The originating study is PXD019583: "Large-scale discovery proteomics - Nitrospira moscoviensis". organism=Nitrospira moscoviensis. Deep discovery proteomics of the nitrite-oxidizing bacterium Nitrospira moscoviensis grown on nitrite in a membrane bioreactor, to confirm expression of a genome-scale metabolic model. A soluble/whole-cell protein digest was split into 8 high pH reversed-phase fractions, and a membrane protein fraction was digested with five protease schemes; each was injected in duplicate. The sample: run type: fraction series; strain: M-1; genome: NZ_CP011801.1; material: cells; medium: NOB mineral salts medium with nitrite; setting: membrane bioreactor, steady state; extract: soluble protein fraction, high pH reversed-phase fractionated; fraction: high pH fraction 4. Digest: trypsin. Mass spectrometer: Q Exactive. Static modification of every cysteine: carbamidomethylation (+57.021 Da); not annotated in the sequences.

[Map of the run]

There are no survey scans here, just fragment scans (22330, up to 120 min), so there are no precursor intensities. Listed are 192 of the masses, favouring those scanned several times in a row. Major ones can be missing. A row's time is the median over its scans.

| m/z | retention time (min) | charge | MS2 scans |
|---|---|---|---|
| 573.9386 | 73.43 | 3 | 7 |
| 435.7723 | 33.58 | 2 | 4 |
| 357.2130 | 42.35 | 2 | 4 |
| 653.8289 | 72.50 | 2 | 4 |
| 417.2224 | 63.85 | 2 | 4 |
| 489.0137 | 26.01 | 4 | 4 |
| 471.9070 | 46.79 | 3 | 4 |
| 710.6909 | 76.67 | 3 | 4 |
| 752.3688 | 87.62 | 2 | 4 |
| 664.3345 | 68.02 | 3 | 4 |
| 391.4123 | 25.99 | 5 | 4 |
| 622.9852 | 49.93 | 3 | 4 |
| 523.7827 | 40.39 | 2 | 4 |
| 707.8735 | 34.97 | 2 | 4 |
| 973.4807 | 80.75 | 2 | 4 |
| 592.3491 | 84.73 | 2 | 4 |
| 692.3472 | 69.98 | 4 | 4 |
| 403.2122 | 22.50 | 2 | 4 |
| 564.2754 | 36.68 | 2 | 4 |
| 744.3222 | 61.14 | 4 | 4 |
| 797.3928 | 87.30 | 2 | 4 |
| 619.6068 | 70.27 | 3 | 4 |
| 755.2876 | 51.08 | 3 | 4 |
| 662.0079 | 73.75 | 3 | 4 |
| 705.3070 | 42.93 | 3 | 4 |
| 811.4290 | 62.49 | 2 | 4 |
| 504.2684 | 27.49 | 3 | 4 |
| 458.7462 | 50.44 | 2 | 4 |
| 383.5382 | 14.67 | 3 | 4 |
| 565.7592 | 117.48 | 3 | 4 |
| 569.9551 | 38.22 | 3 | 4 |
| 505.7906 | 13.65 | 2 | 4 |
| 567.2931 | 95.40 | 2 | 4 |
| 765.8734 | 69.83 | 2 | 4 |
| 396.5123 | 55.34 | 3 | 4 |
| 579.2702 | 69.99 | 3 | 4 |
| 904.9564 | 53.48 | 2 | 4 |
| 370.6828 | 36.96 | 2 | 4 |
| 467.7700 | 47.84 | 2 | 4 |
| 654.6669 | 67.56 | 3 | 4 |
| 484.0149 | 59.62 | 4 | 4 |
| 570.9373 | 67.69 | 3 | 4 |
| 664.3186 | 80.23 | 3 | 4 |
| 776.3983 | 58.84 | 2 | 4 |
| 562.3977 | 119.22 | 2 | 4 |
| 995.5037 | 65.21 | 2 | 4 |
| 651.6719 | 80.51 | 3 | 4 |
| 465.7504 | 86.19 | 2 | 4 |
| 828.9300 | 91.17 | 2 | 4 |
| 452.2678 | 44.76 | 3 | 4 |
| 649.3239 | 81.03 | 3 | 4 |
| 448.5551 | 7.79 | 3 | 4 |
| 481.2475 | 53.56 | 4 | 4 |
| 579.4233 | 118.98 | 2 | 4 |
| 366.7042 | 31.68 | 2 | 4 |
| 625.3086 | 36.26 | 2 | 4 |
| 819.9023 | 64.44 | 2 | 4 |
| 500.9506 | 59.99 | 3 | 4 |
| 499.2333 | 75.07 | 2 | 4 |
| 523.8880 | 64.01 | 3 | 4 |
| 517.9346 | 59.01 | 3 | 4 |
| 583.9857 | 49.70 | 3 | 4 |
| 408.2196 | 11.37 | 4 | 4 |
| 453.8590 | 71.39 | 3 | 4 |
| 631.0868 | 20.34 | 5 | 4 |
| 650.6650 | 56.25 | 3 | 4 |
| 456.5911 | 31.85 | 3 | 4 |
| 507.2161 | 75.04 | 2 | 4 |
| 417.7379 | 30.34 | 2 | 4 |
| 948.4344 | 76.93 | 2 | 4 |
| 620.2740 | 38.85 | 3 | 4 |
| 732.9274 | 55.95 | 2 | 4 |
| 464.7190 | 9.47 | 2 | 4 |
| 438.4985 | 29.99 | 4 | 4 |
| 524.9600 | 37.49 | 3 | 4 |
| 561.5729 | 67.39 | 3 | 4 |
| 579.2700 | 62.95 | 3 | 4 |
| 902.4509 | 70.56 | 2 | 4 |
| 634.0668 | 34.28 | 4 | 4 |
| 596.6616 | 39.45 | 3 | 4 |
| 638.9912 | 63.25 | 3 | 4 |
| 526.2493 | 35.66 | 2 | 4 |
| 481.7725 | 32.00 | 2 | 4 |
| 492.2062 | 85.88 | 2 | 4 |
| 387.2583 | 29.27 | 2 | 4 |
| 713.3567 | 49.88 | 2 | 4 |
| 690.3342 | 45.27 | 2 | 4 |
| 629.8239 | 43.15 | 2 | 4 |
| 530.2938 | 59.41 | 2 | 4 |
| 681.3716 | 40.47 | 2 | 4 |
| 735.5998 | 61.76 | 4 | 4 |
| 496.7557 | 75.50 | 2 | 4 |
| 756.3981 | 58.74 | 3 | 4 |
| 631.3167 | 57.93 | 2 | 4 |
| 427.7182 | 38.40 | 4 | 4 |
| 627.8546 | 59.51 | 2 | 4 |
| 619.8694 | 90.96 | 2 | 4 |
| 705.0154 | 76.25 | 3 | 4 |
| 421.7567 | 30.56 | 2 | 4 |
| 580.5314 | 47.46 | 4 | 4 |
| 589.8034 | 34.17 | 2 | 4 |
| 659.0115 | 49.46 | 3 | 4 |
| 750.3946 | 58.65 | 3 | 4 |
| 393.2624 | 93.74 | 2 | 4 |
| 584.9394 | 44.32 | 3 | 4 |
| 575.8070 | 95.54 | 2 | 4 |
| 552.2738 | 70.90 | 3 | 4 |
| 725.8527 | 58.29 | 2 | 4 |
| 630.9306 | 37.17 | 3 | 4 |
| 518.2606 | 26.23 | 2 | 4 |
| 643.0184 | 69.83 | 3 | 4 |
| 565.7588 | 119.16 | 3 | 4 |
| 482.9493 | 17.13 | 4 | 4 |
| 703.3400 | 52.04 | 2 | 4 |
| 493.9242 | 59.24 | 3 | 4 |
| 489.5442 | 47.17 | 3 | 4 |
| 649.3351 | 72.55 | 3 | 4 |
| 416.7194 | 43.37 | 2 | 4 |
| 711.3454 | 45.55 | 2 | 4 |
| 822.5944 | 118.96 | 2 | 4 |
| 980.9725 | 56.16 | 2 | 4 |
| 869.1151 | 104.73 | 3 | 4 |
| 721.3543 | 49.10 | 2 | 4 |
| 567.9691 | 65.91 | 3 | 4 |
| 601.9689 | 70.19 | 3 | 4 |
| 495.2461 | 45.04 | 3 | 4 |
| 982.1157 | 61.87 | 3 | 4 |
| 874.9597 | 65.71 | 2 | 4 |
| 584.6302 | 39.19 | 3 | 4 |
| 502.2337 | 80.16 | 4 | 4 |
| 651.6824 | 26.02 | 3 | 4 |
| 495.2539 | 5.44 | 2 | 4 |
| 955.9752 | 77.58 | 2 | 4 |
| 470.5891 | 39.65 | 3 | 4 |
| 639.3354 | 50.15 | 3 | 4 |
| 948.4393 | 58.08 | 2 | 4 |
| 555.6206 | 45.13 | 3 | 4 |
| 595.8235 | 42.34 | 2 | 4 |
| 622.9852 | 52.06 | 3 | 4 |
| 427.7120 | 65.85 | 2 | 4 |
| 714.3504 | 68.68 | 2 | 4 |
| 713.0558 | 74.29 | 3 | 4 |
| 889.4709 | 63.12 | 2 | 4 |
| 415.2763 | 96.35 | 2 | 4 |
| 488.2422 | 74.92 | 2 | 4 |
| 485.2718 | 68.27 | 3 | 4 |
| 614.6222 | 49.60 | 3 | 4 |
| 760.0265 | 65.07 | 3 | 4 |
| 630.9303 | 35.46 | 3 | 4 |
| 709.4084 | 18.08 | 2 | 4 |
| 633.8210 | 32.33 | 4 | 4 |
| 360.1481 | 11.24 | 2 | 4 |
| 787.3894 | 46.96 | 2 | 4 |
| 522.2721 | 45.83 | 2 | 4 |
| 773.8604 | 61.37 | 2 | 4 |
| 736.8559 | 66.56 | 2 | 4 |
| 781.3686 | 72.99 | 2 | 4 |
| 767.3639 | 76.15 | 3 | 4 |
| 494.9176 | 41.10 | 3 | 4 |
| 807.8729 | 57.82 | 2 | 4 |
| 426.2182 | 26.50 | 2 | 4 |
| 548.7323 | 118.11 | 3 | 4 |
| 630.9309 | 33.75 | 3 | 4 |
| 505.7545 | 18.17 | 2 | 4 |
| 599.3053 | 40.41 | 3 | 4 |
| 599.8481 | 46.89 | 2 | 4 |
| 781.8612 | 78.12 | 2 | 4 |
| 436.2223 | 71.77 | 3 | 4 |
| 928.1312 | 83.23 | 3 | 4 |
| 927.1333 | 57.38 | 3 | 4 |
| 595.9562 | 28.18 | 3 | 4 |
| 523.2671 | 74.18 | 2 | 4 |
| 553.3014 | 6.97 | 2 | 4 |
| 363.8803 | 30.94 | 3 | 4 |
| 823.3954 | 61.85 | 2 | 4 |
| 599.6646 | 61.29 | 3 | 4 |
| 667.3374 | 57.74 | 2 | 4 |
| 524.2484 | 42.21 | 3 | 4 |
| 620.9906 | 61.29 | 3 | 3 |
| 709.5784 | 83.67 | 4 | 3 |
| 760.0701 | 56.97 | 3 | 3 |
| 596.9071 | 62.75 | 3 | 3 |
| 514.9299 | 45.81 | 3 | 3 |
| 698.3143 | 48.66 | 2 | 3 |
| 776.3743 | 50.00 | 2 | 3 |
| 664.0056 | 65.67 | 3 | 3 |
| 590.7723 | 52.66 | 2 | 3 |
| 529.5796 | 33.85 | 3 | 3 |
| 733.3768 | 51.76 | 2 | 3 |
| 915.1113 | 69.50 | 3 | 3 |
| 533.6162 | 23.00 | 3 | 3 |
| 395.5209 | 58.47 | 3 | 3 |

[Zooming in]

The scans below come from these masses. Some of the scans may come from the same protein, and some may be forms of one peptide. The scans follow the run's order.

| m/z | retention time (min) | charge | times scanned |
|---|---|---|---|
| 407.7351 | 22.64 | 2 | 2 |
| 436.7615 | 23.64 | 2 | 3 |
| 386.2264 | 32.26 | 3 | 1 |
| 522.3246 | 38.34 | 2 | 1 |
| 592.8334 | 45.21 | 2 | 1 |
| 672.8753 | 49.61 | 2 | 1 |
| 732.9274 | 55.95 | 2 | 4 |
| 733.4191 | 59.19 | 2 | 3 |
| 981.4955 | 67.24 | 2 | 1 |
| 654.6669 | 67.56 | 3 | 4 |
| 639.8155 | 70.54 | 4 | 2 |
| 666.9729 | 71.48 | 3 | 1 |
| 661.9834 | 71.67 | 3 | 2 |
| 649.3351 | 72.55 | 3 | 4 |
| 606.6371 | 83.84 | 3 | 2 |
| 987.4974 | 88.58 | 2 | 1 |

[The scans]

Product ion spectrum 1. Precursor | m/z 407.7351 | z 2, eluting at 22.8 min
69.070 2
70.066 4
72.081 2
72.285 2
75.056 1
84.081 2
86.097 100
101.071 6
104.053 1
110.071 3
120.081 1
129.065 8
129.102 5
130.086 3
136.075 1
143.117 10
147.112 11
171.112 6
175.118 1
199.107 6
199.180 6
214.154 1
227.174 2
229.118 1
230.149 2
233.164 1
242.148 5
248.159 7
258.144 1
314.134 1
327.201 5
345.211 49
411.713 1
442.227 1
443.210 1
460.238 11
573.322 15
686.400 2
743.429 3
Matched peaks: immonium P = 70.066 | immonium K-17 = 84.081 | immonium L/I = 86.097 | a2 = 101.071 | b2 = 129.065 | y1-18 = 129.102 | y1-17 = 130.086 | int. GI-28 = 143.117 | y1 = 147.112 | int. GI = 171.112 | int. PT = 199.107 | int. II-28 = 199.180 | a3 = 214.154 | int. II = 227.174 | int. ID = 229.118 | y2-18 = 230.149 | b3 = 242.148 | y2 = 248.159 | int. DPT = 314.134 | y3-18 = 327.201 | y3 = 345.211 | y4-18 = 442.227 | y4-17 = 443.210 | y4 = 460.238 | y5 = 573.322 | y6 = 686.400 | y7 = 743.429
Match: AGIIDPTK
Match probability: 99%
Source protein: Chaperonin GroEL (groEL, A0A0K2G9S5)

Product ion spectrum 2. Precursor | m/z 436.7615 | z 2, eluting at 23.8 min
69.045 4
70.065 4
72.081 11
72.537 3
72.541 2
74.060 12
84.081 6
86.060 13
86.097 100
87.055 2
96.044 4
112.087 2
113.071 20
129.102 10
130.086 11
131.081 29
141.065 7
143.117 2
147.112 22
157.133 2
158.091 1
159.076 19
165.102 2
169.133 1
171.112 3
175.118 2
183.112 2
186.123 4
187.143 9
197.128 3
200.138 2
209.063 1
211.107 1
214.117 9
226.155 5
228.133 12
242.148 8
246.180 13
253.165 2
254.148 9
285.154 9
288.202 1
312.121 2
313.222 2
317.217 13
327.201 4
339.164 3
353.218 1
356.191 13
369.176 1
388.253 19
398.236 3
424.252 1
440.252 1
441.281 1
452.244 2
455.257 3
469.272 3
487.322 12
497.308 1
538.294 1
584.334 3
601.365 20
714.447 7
Matched peaks: immonium V = 72.081 | immonium T = 74.060 | immonium K-17 = 84.081 | immonium L/I = 86.097 | immonium N = 87.055 | y1-18 = 129.102 | y1-17 = 130.086 | a2 = 131.081 | b2-18 = 141.065 | int. VA-28 = 143.117 | y1 = 147.112 | b2 = 159.076 | int. VA = 171.112 | int. NV-28 = 186.123 | int. LN-28 = 200.138 | int. NV = 214.117 | int. LN = 228.133 | int. VAA = 242.148 | y2 = 246.180 | b3-18 = 254.148 | int. NVA = 285.154 | y3 = 317.217 | int. LNV = 327.201 | int. NVAA = 356.191 | b4-17 = 369.176 | y4 = 388.253 | int. LNVA = 398.236 | y5 = 487.322 | b6-18 = 538.294 | y6-17 = 584.334 | y6 = 601.365 | y7 = 714.447
Match: GTLNVAAVK
Match probability: 99%
Source protein: Chaperonin GroEL (groEL, A0A0K2G9S5)

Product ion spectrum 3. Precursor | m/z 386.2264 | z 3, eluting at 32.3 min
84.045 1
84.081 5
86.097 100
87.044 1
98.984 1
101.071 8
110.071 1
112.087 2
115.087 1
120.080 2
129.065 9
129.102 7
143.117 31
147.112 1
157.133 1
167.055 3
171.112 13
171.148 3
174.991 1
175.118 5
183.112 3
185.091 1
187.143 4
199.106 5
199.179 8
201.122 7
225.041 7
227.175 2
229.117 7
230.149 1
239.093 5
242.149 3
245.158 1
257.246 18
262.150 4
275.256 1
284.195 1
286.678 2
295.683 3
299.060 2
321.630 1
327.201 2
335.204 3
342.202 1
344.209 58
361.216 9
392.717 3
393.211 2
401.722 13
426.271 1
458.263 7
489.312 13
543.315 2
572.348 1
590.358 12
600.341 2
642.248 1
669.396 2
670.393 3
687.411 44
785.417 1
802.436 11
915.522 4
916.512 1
Against scan 1, the neutral mass is about 342.20 Da heavier. The peaks in common include scan 1's b2 and b3. Shifted by that mass: scan 1's y1 to 489.312 (y4 here), y2 to 590.358 (y5 here), y3 to 687.411 (y6 here), y4 to 802.436 (y7 here), y5 to 915.522 (y8 here).
Matched peaks: immonium K-17 = 84.081 | immonium L/I = 86.097 | a2 = 101.071 | immonium R-17 = 112.087 | b2 = 129.065 | int. GI-28 = 143.117 | int. GI = 171.112 | y1 = 175.118 | int. PT = 199.106 | int. II-28 = 199.179 | int. ID-28 = 201.122 | int. II = 227.175 | int. ID = 229.117 | int. TK = 230.149 | b3 = 242.149 | y4^2+ = 245.158 | y2 = 262.150 | int. GII = 284.195 | y5-18^2+ = 286.678 | y5^2+ = 295.683 | int. PTK = 327.201 | y6-18^2+ = 335.204 | int. IID = 342.202 | y6^2+ = 344.209 | y3 = 361.216 | y7-18^2+ = 392.717 | y7-17^2+ = 393.211 | y7^2+ = 401.722 | int. PTKV = 426.271 | y8^2+ = 458.263 | y4 = 489.312 | y10^2+ = 543.315 | y5-18 = 572.348 | y5 = 590.358 | y6-18 = 669.396 | y6 = 687.411 | y7-17 = 785.417 | y7 = 802.436 | y8 = 915.522
Match: AGIIDPTKVSR
Match probability: 99%
Source protein: Chaperonin GroEL (groEL, A0A0K2G9S5)

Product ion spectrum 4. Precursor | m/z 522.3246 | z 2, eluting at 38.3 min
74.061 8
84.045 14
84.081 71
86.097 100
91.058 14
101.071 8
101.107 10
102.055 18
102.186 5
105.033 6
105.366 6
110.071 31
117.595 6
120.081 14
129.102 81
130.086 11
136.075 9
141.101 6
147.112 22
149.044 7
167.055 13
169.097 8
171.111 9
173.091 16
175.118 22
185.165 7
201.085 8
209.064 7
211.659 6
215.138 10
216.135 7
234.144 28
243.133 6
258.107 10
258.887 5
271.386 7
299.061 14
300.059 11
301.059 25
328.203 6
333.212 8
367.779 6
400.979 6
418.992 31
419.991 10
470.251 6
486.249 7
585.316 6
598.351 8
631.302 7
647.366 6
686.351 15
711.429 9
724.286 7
Matched peaks: immonium K-17 = 84.081 | immonium L/I = 86.097 | a1 = 101.107 | y1-18 = 129.102 | y1-17 = 130.086 | y1 = 147.112 | b2-17 = 169.097 | y2-18 = 216.135 | y2 = 234.144 | y3 = 333.212 | b6 = 598.351 | b7 = 711.429
Match: KGIADIIVSK
Match probability: 90%
Source protein: Replicative DNA helicase (dnaC, A0A0K2GGT0)

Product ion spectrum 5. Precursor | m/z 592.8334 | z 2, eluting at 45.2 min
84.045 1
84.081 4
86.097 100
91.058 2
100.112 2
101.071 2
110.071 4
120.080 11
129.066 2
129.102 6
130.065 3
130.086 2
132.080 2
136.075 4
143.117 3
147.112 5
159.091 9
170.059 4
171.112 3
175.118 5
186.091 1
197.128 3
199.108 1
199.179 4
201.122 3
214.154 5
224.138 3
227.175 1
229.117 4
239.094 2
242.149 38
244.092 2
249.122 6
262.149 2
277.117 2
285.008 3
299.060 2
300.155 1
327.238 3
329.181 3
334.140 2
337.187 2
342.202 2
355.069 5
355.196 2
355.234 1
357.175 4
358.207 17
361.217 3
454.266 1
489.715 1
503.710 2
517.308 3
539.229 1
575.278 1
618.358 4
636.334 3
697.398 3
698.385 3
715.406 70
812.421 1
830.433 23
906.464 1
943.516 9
Compared with scan 3, the neutral mass is about 27.99 Da heavier. The peaks in common include scan 3's b2, b3, y1, y2 and y3. Moved by the same mass, divided by the ion's charge: that scan's y4 to 517.308, y5 to 618.358, y6 to 715.406, y6^2+ to 358.207, y7 to 830.433.
Matched peaks: immonium L/I = 86.097 | a2 = 101.071 | b2 = 129.066 | int. GI-28 = 143.117 | int. GI = 171.112 | y1 = 175.118 | int. PT = 199.108 | int. II-28 = 199.179 | int. ID-28 = 201.122 | a3 = 214.154 | b3-18 = 224.138 | int. II = 227.175 | int. ID = 229.117 | b3 = 242.149 | y2 = 262.149 | a4 = 327.238 | int. PTK[+27.9949]-18 = 337.187 | int. IID = 342.202 | int. PTK[+27.9949] = 355.196 | b4 = 355.234 | y6^2+ = 358.207 | y3 = 361.217 | int. PTK[+27.9949]V = 454.266 | y4 = 517.308 | y5 = 618.358 | y6-18 = 697.398 | y6-17 = 698.385 | y6 = 715.406 | y7-18 = 812.421 | y7 = 830.433 | y8 = 943.516
Match: AGIIDPTK[+27.9949]VSR
Match probability: 90%
Source protein: Chaperonin GroEL (groEL, A0A0K2G9S5)

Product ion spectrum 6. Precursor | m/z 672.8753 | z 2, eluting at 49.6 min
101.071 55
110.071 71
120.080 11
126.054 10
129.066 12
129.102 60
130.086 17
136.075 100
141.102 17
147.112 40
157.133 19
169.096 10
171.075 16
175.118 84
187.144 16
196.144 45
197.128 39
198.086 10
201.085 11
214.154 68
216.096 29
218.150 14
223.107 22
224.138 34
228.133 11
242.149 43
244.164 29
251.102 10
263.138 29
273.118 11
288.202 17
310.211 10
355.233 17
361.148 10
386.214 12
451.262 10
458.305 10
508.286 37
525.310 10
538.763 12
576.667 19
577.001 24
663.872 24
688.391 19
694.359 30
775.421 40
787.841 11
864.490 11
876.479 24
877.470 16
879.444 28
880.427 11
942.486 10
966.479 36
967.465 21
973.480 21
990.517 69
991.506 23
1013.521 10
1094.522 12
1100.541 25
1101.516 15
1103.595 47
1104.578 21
Matched peaks: a1 = 101.071 | y1 = 175.118 | a2 = 214.154 | b2-18 = 224.138 | b2 = 242.149 | b3 = 355.233 | b4-18 = 451.262 | y4 = 458.305 | precursor-18^2+ = 663.872 | y6 = 688.391 | y7 = 775.421 | y8 = 876.479 | y9-17 = 973.480 | y9 = 990.517 | y10 = 1103.595
Match: QLINTSTEVLAR
Match probability: 99%
Source protein: Replicative DNA helicase (dnaC, A0A0K2GGT0)

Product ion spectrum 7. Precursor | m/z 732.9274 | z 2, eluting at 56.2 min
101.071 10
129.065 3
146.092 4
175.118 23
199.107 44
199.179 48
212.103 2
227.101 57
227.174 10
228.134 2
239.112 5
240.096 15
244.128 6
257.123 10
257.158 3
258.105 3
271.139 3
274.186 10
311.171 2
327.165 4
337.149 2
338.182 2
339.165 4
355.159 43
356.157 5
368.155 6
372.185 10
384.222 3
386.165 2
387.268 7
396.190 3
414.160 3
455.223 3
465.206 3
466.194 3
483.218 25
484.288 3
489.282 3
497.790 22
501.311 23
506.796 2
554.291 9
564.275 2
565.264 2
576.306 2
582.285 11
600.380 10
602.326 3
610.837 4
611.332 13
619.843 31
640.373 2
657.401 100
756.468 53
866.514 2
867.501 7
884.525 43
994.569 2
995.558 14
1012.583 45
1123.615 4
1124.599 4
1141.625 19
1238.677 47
Matched peaks: immonium Q = 101.071 | y1 = 175.118 | int. PE-28 = 199.107 | a2 = 199.179 | int. PE = 227.101 | b2 = 227.174 | int. QV = 228.134 | int. EQ-18 = 240.096 | int. QQ = 257.123 | y2-17 = 257.158 | int. EQ = 258.105 | int. GVN = 271.139 | y2 = 274.186 | int. PEQ-18 = 337.149 | int. PEQ = 355.159 | int. EQQ-18 = 368.155 | int. QVGV = 384.222 | int. EQQ = 386.165 | y3 = 387.268 | int. PEQQ = 483.218 | y4-17 = 484.288 | y4 = 501.311 | y9^2+ = 506.796 | int. PEQQV = 582.285 | y5 = 600.380 | y11-18^2+ = 610.837 | y11-17^2+ = 611.332 | y11^2+ = 619.843 | y6-17 = 640.373 | y6 = 657.401 | y7 = 756.468 | y8-17 = 867.501 | y8 = 884.525 | y9-17 = 995.558 | y9 = 1012.583 | y10-18 = 1123.615 | y10-17 = 1124.599 | y10 = 1141.625 | y11 = 1238.677
Match: LIPEQQVGVNIVR
Match probability: 99%
Source protein: Chaperonin GroEL (groEL, A0A0K2G9S5)

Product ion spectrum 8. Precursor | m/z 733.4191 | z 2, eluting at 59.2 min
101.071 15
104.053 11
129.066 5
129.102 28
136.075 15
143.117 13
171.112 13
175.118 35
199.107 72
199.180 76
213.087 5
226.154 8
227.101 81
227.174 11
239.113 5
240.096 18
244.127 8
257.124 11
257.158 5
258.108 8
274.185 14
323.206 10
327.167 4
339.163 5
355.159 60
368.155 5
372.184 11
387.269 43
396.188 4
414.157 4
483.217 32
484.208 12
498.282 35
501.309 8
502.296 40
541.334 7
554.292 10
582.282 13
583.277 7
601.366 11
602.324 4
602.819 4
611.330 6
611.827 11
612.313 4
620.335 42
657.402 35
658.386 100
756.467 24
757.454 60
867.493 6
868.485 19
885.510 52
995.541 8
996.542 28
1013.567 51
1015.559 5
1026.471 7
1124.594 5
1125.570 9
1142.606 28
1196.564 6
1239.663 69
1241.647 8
Relative to scan 7, this peptide measures about 0.98 Da heavier. The peaks in common include scan 7's b2, y1, y2 and y3. Shifted by that mass: that scan's y4 to 502.296, y5 to 601.366, y6 to 658.386, y7 to 757.454, y8 to 885.510.
Matched peaks: immonium Q = 101.071 | y1 = 175.118 | int. PE-28 = 199.107 | a2 = 199.180 | int. PE = 227.101 | b2 = 227.174 | int. EQ-18 = 240.096 | int. QQ = 257.124 | y2-17 = 257.158 | int. EQ = 258.108 | y2 = 274.185 | int. PEQ = 355.159 | y3 = 387.269 | int. PEQQ = 483.217 | y4 = 502.296 | int. PEQQV = 582.282 | y5 = 601.366 | y11-18^2+ = 611.330 | y11-17^2+ = 611.827 | y11^2+ = 620.335 | y6 = 658.386 | y7 = 757.454 | y8-17 = 868.485 | y8 = 885.510 | y9-17 = 996.542 | y9 = 1013.567 | y10-18 = 1124.594 | y10 = 1142.606 | y11 = 1239.663
Match: LIPEQQVGVN[+0.9840]IVR
Match probability: 99%
Source protein: Chaperonin GroEL (groEL, A0A0K2G9S5)

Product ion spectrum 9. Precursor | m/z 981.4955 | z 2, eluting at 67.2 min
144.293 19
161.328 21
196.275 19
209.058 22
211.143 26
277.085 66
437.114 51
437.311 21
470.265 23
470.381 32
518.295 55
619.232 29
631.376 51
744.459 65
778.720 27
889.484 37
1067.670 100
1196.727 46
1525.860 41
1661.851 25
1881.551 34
Matched peaks: int. PL = 211.143 | b2 = 277.085 | b3 = 437.114 | int. PLIL = 437.311 | y4 = 518.295 | b5-18 = 619.232 | y5 = 631.376 | y6 = 744.459 | y9 = 1067.670 | y10 = 1196.727 | y13 = 1525.860
Match: M[+15.9949]ECSLEEPLILINEKK
Match probability: 90%
Source protein: Chaperonin GroEL (groEL, A0A0K2G9S5)

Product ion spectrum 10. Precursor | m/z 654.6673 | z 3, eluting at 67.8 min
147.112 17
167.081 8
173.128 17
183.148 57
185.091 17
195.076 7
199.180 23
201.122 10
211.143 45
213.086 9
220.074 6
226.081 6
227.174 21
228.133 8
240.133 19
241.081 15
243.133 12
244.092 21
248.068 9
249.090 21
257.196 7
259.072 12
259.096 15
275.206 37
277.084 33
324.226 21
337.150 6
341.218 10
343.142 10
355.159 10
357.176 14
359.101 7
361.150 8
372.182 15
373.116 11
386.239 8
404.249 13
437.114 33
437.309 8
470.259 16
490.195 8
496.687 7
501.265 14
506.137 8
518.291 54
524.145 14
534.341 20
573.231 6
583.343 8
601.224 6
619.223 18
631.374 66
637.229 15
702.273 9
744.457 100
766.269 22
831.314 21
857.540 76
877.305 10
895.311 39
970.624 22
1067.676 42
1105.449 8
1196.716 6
Same neutral mass as scan 9, at another charge. Shared peaks include scan 9's b2, b3, y4, y5, y6, y9 and y10.
Matched peaks: y1 = 147.112 | int. SL-28 = 173.128 | int. PL-28 = 183.148 | int. LI-28 = 199.180 | int. SL = 201.122 | int. PL = 211.143 | b2-64 = 213.086 | int. CS-28 = 220.074 | int. NE-18 = 226.081 | int. LI = 227.174 | int. IN = 228.133 | int. LE = 243.133 | int. NE = 244.092 | int. CS = 248.068 | a2 = 249.090 | y2-18 = 257.196 | b2-18 = 259.072 | y2 = 275.206 | b2 = 277.084 | int. PLI = 324.226 | int. LIN = 341.218 | int. CSL-18 = 343.142 | int. INE = 357.176 | int. CSL = 361.150 | b3-64 = 373.116 | y3-18 = 386.239 | y3 = 404.249 | b3 = 437.114 | int. PLIL = 437.309 | int. LINE = 470.259 | int. ECSL = 490.195 | y4-17 = 501.265 | b4-18 = 506.137 | y4 = 518.291 | b4 = 524.145 | y9^2+ = 534.341 | b5-64 = 573.231 | b5-18 = 619.223 | y5 = 631.374 | b5 = 637.229 | b6-64 = 702.273 | y6 = 744.457 | b6 = 766.269 | b7-64 = 831.314 | y7 = 857.540 | b7-18 = 877.305 | b7 = 895.311 | y8 = 970.624 | y9 = 1067.676 | b9 = 1105.449 | y10 = 1196.716
Match: M[+15.9949]ECSLEEPLILINEKK
Match probability: 99%
Source protein: Chaperonin GroEL (groEL, A0A0K2G9S5)

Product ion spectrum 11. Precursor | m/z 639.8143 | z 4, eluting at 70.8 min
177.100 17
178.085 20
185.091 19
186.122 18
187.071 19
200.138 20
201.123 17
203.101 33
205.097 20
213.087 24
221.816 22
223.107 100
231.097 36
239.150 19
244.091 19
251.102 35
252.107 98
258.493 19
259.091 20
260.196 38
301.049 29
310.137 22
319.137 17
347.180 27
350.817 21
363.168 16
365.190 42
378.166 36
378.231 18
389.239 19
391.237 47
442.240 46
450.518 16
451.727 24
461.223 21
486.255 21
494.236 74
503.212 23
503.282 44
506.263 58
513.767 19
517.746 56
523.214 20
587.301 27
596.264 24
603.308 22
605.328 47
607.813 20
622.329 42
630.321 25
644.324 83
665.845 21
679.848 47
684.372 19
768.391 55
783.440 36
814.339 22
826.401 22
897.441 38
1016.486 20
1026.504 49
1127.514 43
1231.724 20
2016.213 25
Matched peaks: b2-17 = 239.150 | int. N[+0.9840]AG = 244.091 | y2 = 260.196 | int. GFN = 319.137 | int. YVD = 378.166 | y3 = 391.237 | b4 = 442.240 | y4 = 506.263 | b10^2+ = 513.767 | b11^2+ = 587.301 | y5 = 605.328 | b12^2+ = 644.324 | b13^2+ = 679.848 | b6 = 684.372 | y6 = 768.391 | b7 = 783.440 | y7 = 897.441 | y9 = 1127.514
Match: VRADKNVN[+0.9840]AGFNAATEEYVDMIK
Match probability: 90%
Source protein: Chaperonin GroEL (groEL, A0A0K2G9S5)

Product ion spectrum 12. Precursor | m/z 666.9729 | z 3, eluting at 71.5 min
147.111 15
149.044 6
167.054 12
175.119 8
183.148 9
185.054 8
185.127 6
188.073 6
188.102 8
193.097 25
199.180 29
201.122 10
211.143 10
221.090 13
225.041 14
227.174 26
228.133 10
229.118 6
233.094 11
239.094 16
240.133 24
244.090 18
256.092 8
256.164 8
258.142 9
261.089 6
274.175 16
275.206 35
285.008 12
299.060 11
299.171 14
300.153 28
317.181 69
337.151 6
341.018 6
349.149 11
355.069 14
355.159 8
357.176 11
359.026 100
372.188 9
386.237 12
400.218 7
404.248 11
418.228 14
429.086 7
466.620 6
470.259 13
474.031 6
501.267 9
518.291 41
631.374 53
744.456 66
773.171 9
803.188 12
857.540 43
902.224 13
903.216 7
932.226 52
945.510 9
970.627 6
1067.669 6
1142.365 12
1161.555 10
Against scan 10, the neutral mass is about 36.92 Da heavier. The peaks in common include scan 10's y2, y3, y4, y5, y6, y7, y8 and y9. Moved by the same mass: that scan's b3 to 474.031, b6 to 803.188, b7 to 932.226, b9 to 1142.365.
Matched peaks: y1 = 147.111 | y2 = 275.206 | int. INE = 357.176 | int. NEK = 372.188 | y3-18 = 386.237 | y3 = 404.248 | int. LINE = 470.259 | b3 = 474.031 | y4-17 = 501.267 | y4 = 518.291 | y5 = 631.374 | y6 = 744.456 | b6 = 803.188 | y7 = 857.540 | b7 = 932.226 | y8 = 970.627 | y9 = 1067.669 | b9 = 1142.365
Match: MECSLEEPLILINEKK plus an iron(III) ion in place of three protons (+52.911 Da), site not determined
Match probability: 90%
Source protein: Chaperonin GroEL (groEL, A0A0K2G9S5)

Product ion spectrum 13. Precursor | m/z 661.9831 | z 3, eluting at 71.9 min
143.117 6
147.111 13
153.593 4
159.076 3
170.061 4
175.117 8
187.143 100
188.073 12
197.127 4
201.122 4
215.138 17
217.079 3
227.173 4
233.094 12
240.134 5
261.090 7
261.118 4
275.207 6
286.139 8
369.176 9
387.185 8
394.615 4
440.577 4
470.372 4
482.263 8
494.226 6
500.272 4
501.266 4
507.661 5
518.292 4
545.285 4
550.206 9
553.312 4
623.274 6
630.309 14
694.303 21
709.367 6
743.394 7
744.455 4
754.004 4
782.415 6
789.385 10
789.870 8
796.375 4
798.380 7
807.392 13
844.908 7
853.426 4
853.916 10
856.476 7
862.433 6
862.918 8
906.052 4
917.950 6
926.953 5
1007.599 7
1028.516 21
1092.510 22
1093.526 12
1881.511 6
Matched peaks: y1 = 147.111 | a2 = 233.094 | b2 = 261.090 | y2 = 275.207 | y4-17 = 501.266 | y4 = 518.292 | y6 = 744.455 | y13^2+ = 782.415 | y14-18^2+ = 853.426 | y14-17^2+ = 853.916 | y14^2+ = 862.433 | y15-18^2+ = 917.950 | y15^2+ = 926.953
Match: MECSLEEPLILINEKK, carrying a calcium ion in place of two protons (+37.947 Da) at an undetermined site
Match probability: 40%
Source protein: Chaperonin GroEL (groEL, A0A0K2G9S5), if the peptide is right

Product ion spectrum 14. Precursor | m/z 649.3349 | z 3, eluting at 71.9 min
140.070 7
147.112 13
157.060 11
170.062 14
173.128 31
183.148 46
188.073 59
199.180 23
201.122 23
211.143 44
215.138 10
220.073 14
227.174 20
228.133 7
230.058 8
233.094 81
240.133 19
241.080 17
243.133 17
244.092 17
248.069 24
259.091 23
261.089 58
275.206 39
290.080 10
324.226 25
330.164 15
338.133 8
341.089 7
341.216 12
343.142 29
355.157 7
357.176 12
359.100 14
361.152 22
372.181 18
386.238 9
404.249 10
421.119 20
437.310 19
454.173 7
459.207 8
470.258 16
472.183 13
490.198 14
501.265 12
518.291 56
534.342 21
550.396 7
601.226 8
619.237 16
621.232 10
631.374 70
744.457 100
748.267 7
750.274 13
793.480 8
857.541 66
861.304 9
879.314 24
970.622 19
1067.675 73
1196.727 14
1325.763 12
Against scan 9, this peptide measures about 15.99 Da lighter. Shared peaks include scan 9's y4, y5, y6, y9 and y10. Shifted by that mass: that scan's b2 to 261.089, b3 to 421.119.
Matched peaks: y1 = 147.112 | int. SL-28 = 173.128 | int. PL-28 = 183.148 | int. LI-28 = 199.180 | int. SL = 201.122 | int. PL = 211.143 | int. LE-28 = 215.138 | int. CS-28 = 220.073 | int. LI = 227.174 | int. IN = 228.133 | int. CS-18 = 230.058 | a2 = 233.094 | int. EE-18 = 241.080 | int. LE = 243.133 | int. NE = 244.092 | int. CS = 248.069 | int. EE = 259.091 | b2 = 261.089 | y2 = 275.206 | int. EC = 290.080 | int. PLI = 324.226 | int. SLE = 330.164 | int. LIN = 341.216 | int. CSL-18 = 343.142 | int. INE = 357.176 | int. CSL = 361.152 | y3-18 = 386.238 | y3 = 404.249 | b3 = 421.119 | int. PLIL = 437.310 | int. SLEE = 459.207 | int. LINE = 470.258 | y4-17 = 501.265 | y4 = 518.291 | y9^2+ = 534.342 | int. PLILI = 550.396 | b5 = 621.232 | y5 = 631.374 | y6 = 744.457 | b6 = 750.274 | y7 = 857.541 | b7-18 = 861.304 | b7 = 879.314 | y8 = 970.622 | y9 = 1067.675 | y10 = 1196.727 | y11 = 1325.763
Match: MECSLEEPLILINEKK
Match probability: 99%
Source protein: Chaperonin GroEL (groEL, A0A0K2G9S5)

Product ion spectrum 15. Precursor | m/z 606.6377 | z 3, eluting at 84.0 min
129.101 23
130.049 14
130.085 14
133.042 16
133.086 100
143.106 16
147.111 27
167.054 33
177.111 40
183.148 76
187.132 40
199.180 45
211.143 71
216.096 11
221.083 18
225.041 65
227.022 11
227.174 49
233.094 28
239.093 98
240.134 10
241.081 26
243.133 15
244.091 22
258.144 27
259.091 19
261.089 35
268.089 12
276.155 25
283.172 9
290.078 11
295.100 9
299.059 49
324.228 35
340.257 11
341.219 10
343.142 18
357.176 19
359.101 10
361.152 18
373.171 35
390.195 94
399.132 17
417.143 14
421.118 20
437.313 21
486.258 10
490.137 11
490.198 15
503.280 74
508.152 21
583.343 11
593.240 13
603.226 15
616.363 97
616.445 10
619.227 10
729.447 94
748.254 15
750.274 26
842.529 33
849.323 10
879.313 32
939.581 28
Relative to scan 14, the neutral mass is about 128.09 Da lighter. The peaks in common include scan 14's b2, b3, b6, b7 and y1. Shifted by that mass: that scan's y3 to 276.155 (y2 here), y4 to 390.195 (y3 here), y5 to 503.280 (y4 here), y6 to 616.363 (y5 here), y7 to 729.447 (y6 here).
Matched peaks: y1-18 = 129.101 | y1-17 = 130.085 | immonium C(cam) = 133.042 | y1 = 147.111 | a2 = 233.094 | y2-18 = 258.144 | b2 = 261.089 | y2 = 276.155 | int. PLI = 324.228 | int. LIL = 340.257 | int. LIN = 341.219 | int. CSL-18 = 343.142 | int. INE = 357.176 | int. CSL = 361.152 | y3-17 = 373.171 | y3 = 390.195 | b3 = 421.118 | int. PLIL = 437.313 | y4-17 = 486.258 | b4-18 = 490.137 | y4 = 503.280 | b4 = 508.152 | b5-18 = 603.226 | y5 = 616.363 | y6 = 729.447 | b6 = 750.274 | y7 = 842.529 | b7 = 879.313 | y8 = 939.581
Match: MECSLEEPLILINEK
Match probability: 99%
Source protein: Chaperonin GroEL (groEL, A0A0K2G9S5)

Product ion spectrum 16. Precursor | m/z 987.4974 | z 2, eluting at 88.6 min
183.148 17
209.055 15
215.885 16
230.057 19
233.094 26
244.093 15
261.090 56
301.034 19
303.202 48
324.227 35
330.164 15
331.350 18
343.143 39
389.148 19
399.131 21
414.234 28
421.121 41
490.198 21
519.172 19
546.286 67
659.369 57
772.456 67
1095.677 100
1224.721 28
Against scan 14, this peptide measures about 28.00 Da heavier. The peaks in common include that scan's b2 and b3. Moved by the same mass: that scan's y2 to 303.202, y4 to 546.286, y5 to 659.369, y6 to 772.456, y9 to 1095.677.
Matched peaks: a2 = 233.094 | int. NE = 244.093 | b2 = 261.090 | y2 = 303.202 | int. PLI = 324.227 | int. SLE = 330.164 | y3-18 = 414.234 | b3 = 421.121 | int. ECSL = 490.198 | y4 = 546.286 | y5 = 659.369 | y6 = 772.456 | y9 = 1095.677 | y10 = 1224.721
Match: MECSLEEPLILINEK[+27.9949]K
Match probability: 80%
Also possible: MECSLEEPLILINEKK[+27.9949] 10%
Positional isomers that this scan does not fully resolve.
Source protein: Chaperonin GroEL (groEL, A0A0K2G9S5)

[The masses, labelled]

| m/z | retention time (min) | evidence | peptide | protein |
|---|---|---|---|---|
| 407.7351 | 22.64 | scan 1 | AGIIDPTK | groEL |
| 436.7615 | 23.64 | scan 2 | GTLNVAAVK | groEL |
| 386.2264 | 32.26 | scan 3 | AGIIDPTKVSR | groEL |
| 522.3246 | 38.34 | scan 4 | KGIADIIVSK | dnaC |
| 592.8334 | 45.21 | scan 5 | AGIIDPTK[+27.9949]VSR | groEL |
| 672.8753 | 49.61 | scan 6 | QLINTSTEVLAR | dnaC |
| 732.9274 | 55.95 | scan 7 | LIPEQQVGVNIVR | groEL |
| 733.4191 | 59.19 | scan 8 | LIPEQQVGVN[+0.9840]IVR | groEL |
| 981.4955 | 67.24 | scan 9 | M[+15.9949]ECSLEEPLILINEKK | groEL |
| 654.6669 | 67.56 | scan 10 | M[+15.9949]ECSLEEPLILINEKK | groEL |
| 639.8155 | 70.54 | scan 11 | VRADKNVN[+0.9840]AGFNAATEEYVDMIK | groEL |
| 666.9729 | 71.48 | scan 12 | MECSLEEPLILINEKK, carrying an iron(III) ion in place of three protons (+52.911 Da) at an undetermined site | groEL |
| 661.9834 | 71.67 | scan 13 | MECSLEEPLILINEKK and a calcium ion in place of two protons (+37.947 Da), position not fixed by the fragments (only a guess) | groEL, if the peptide is right |
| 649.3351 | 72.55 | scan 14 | MECSLEEPLILINEKK | groEL |
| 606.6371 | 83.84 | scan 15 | MECSLEEPLILINEK | groEL |
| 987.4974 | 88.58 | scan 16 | MECSLEEPLILINEK[+27.9949]K (site uncertain) | groEL |

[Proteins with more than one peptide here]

- Scans 1, 2, 3, 5, 7, 8, 9, 10, 11, 12, 14, 15 and 16: 7 peptides of Chaperonin GroEL (groEL, A0A0K2G9S5). These scans cover residues 210-225, 268-276, 430-442 and 467-500 of its 545 residues. Scan 13 may belong here too.
- Scans 4 and 6: 2 peptides of Replicative DNA helicase (dnaC, A0A0K2GGT0). These scans cover residues 138-149 and 429-438 of its 466 residues.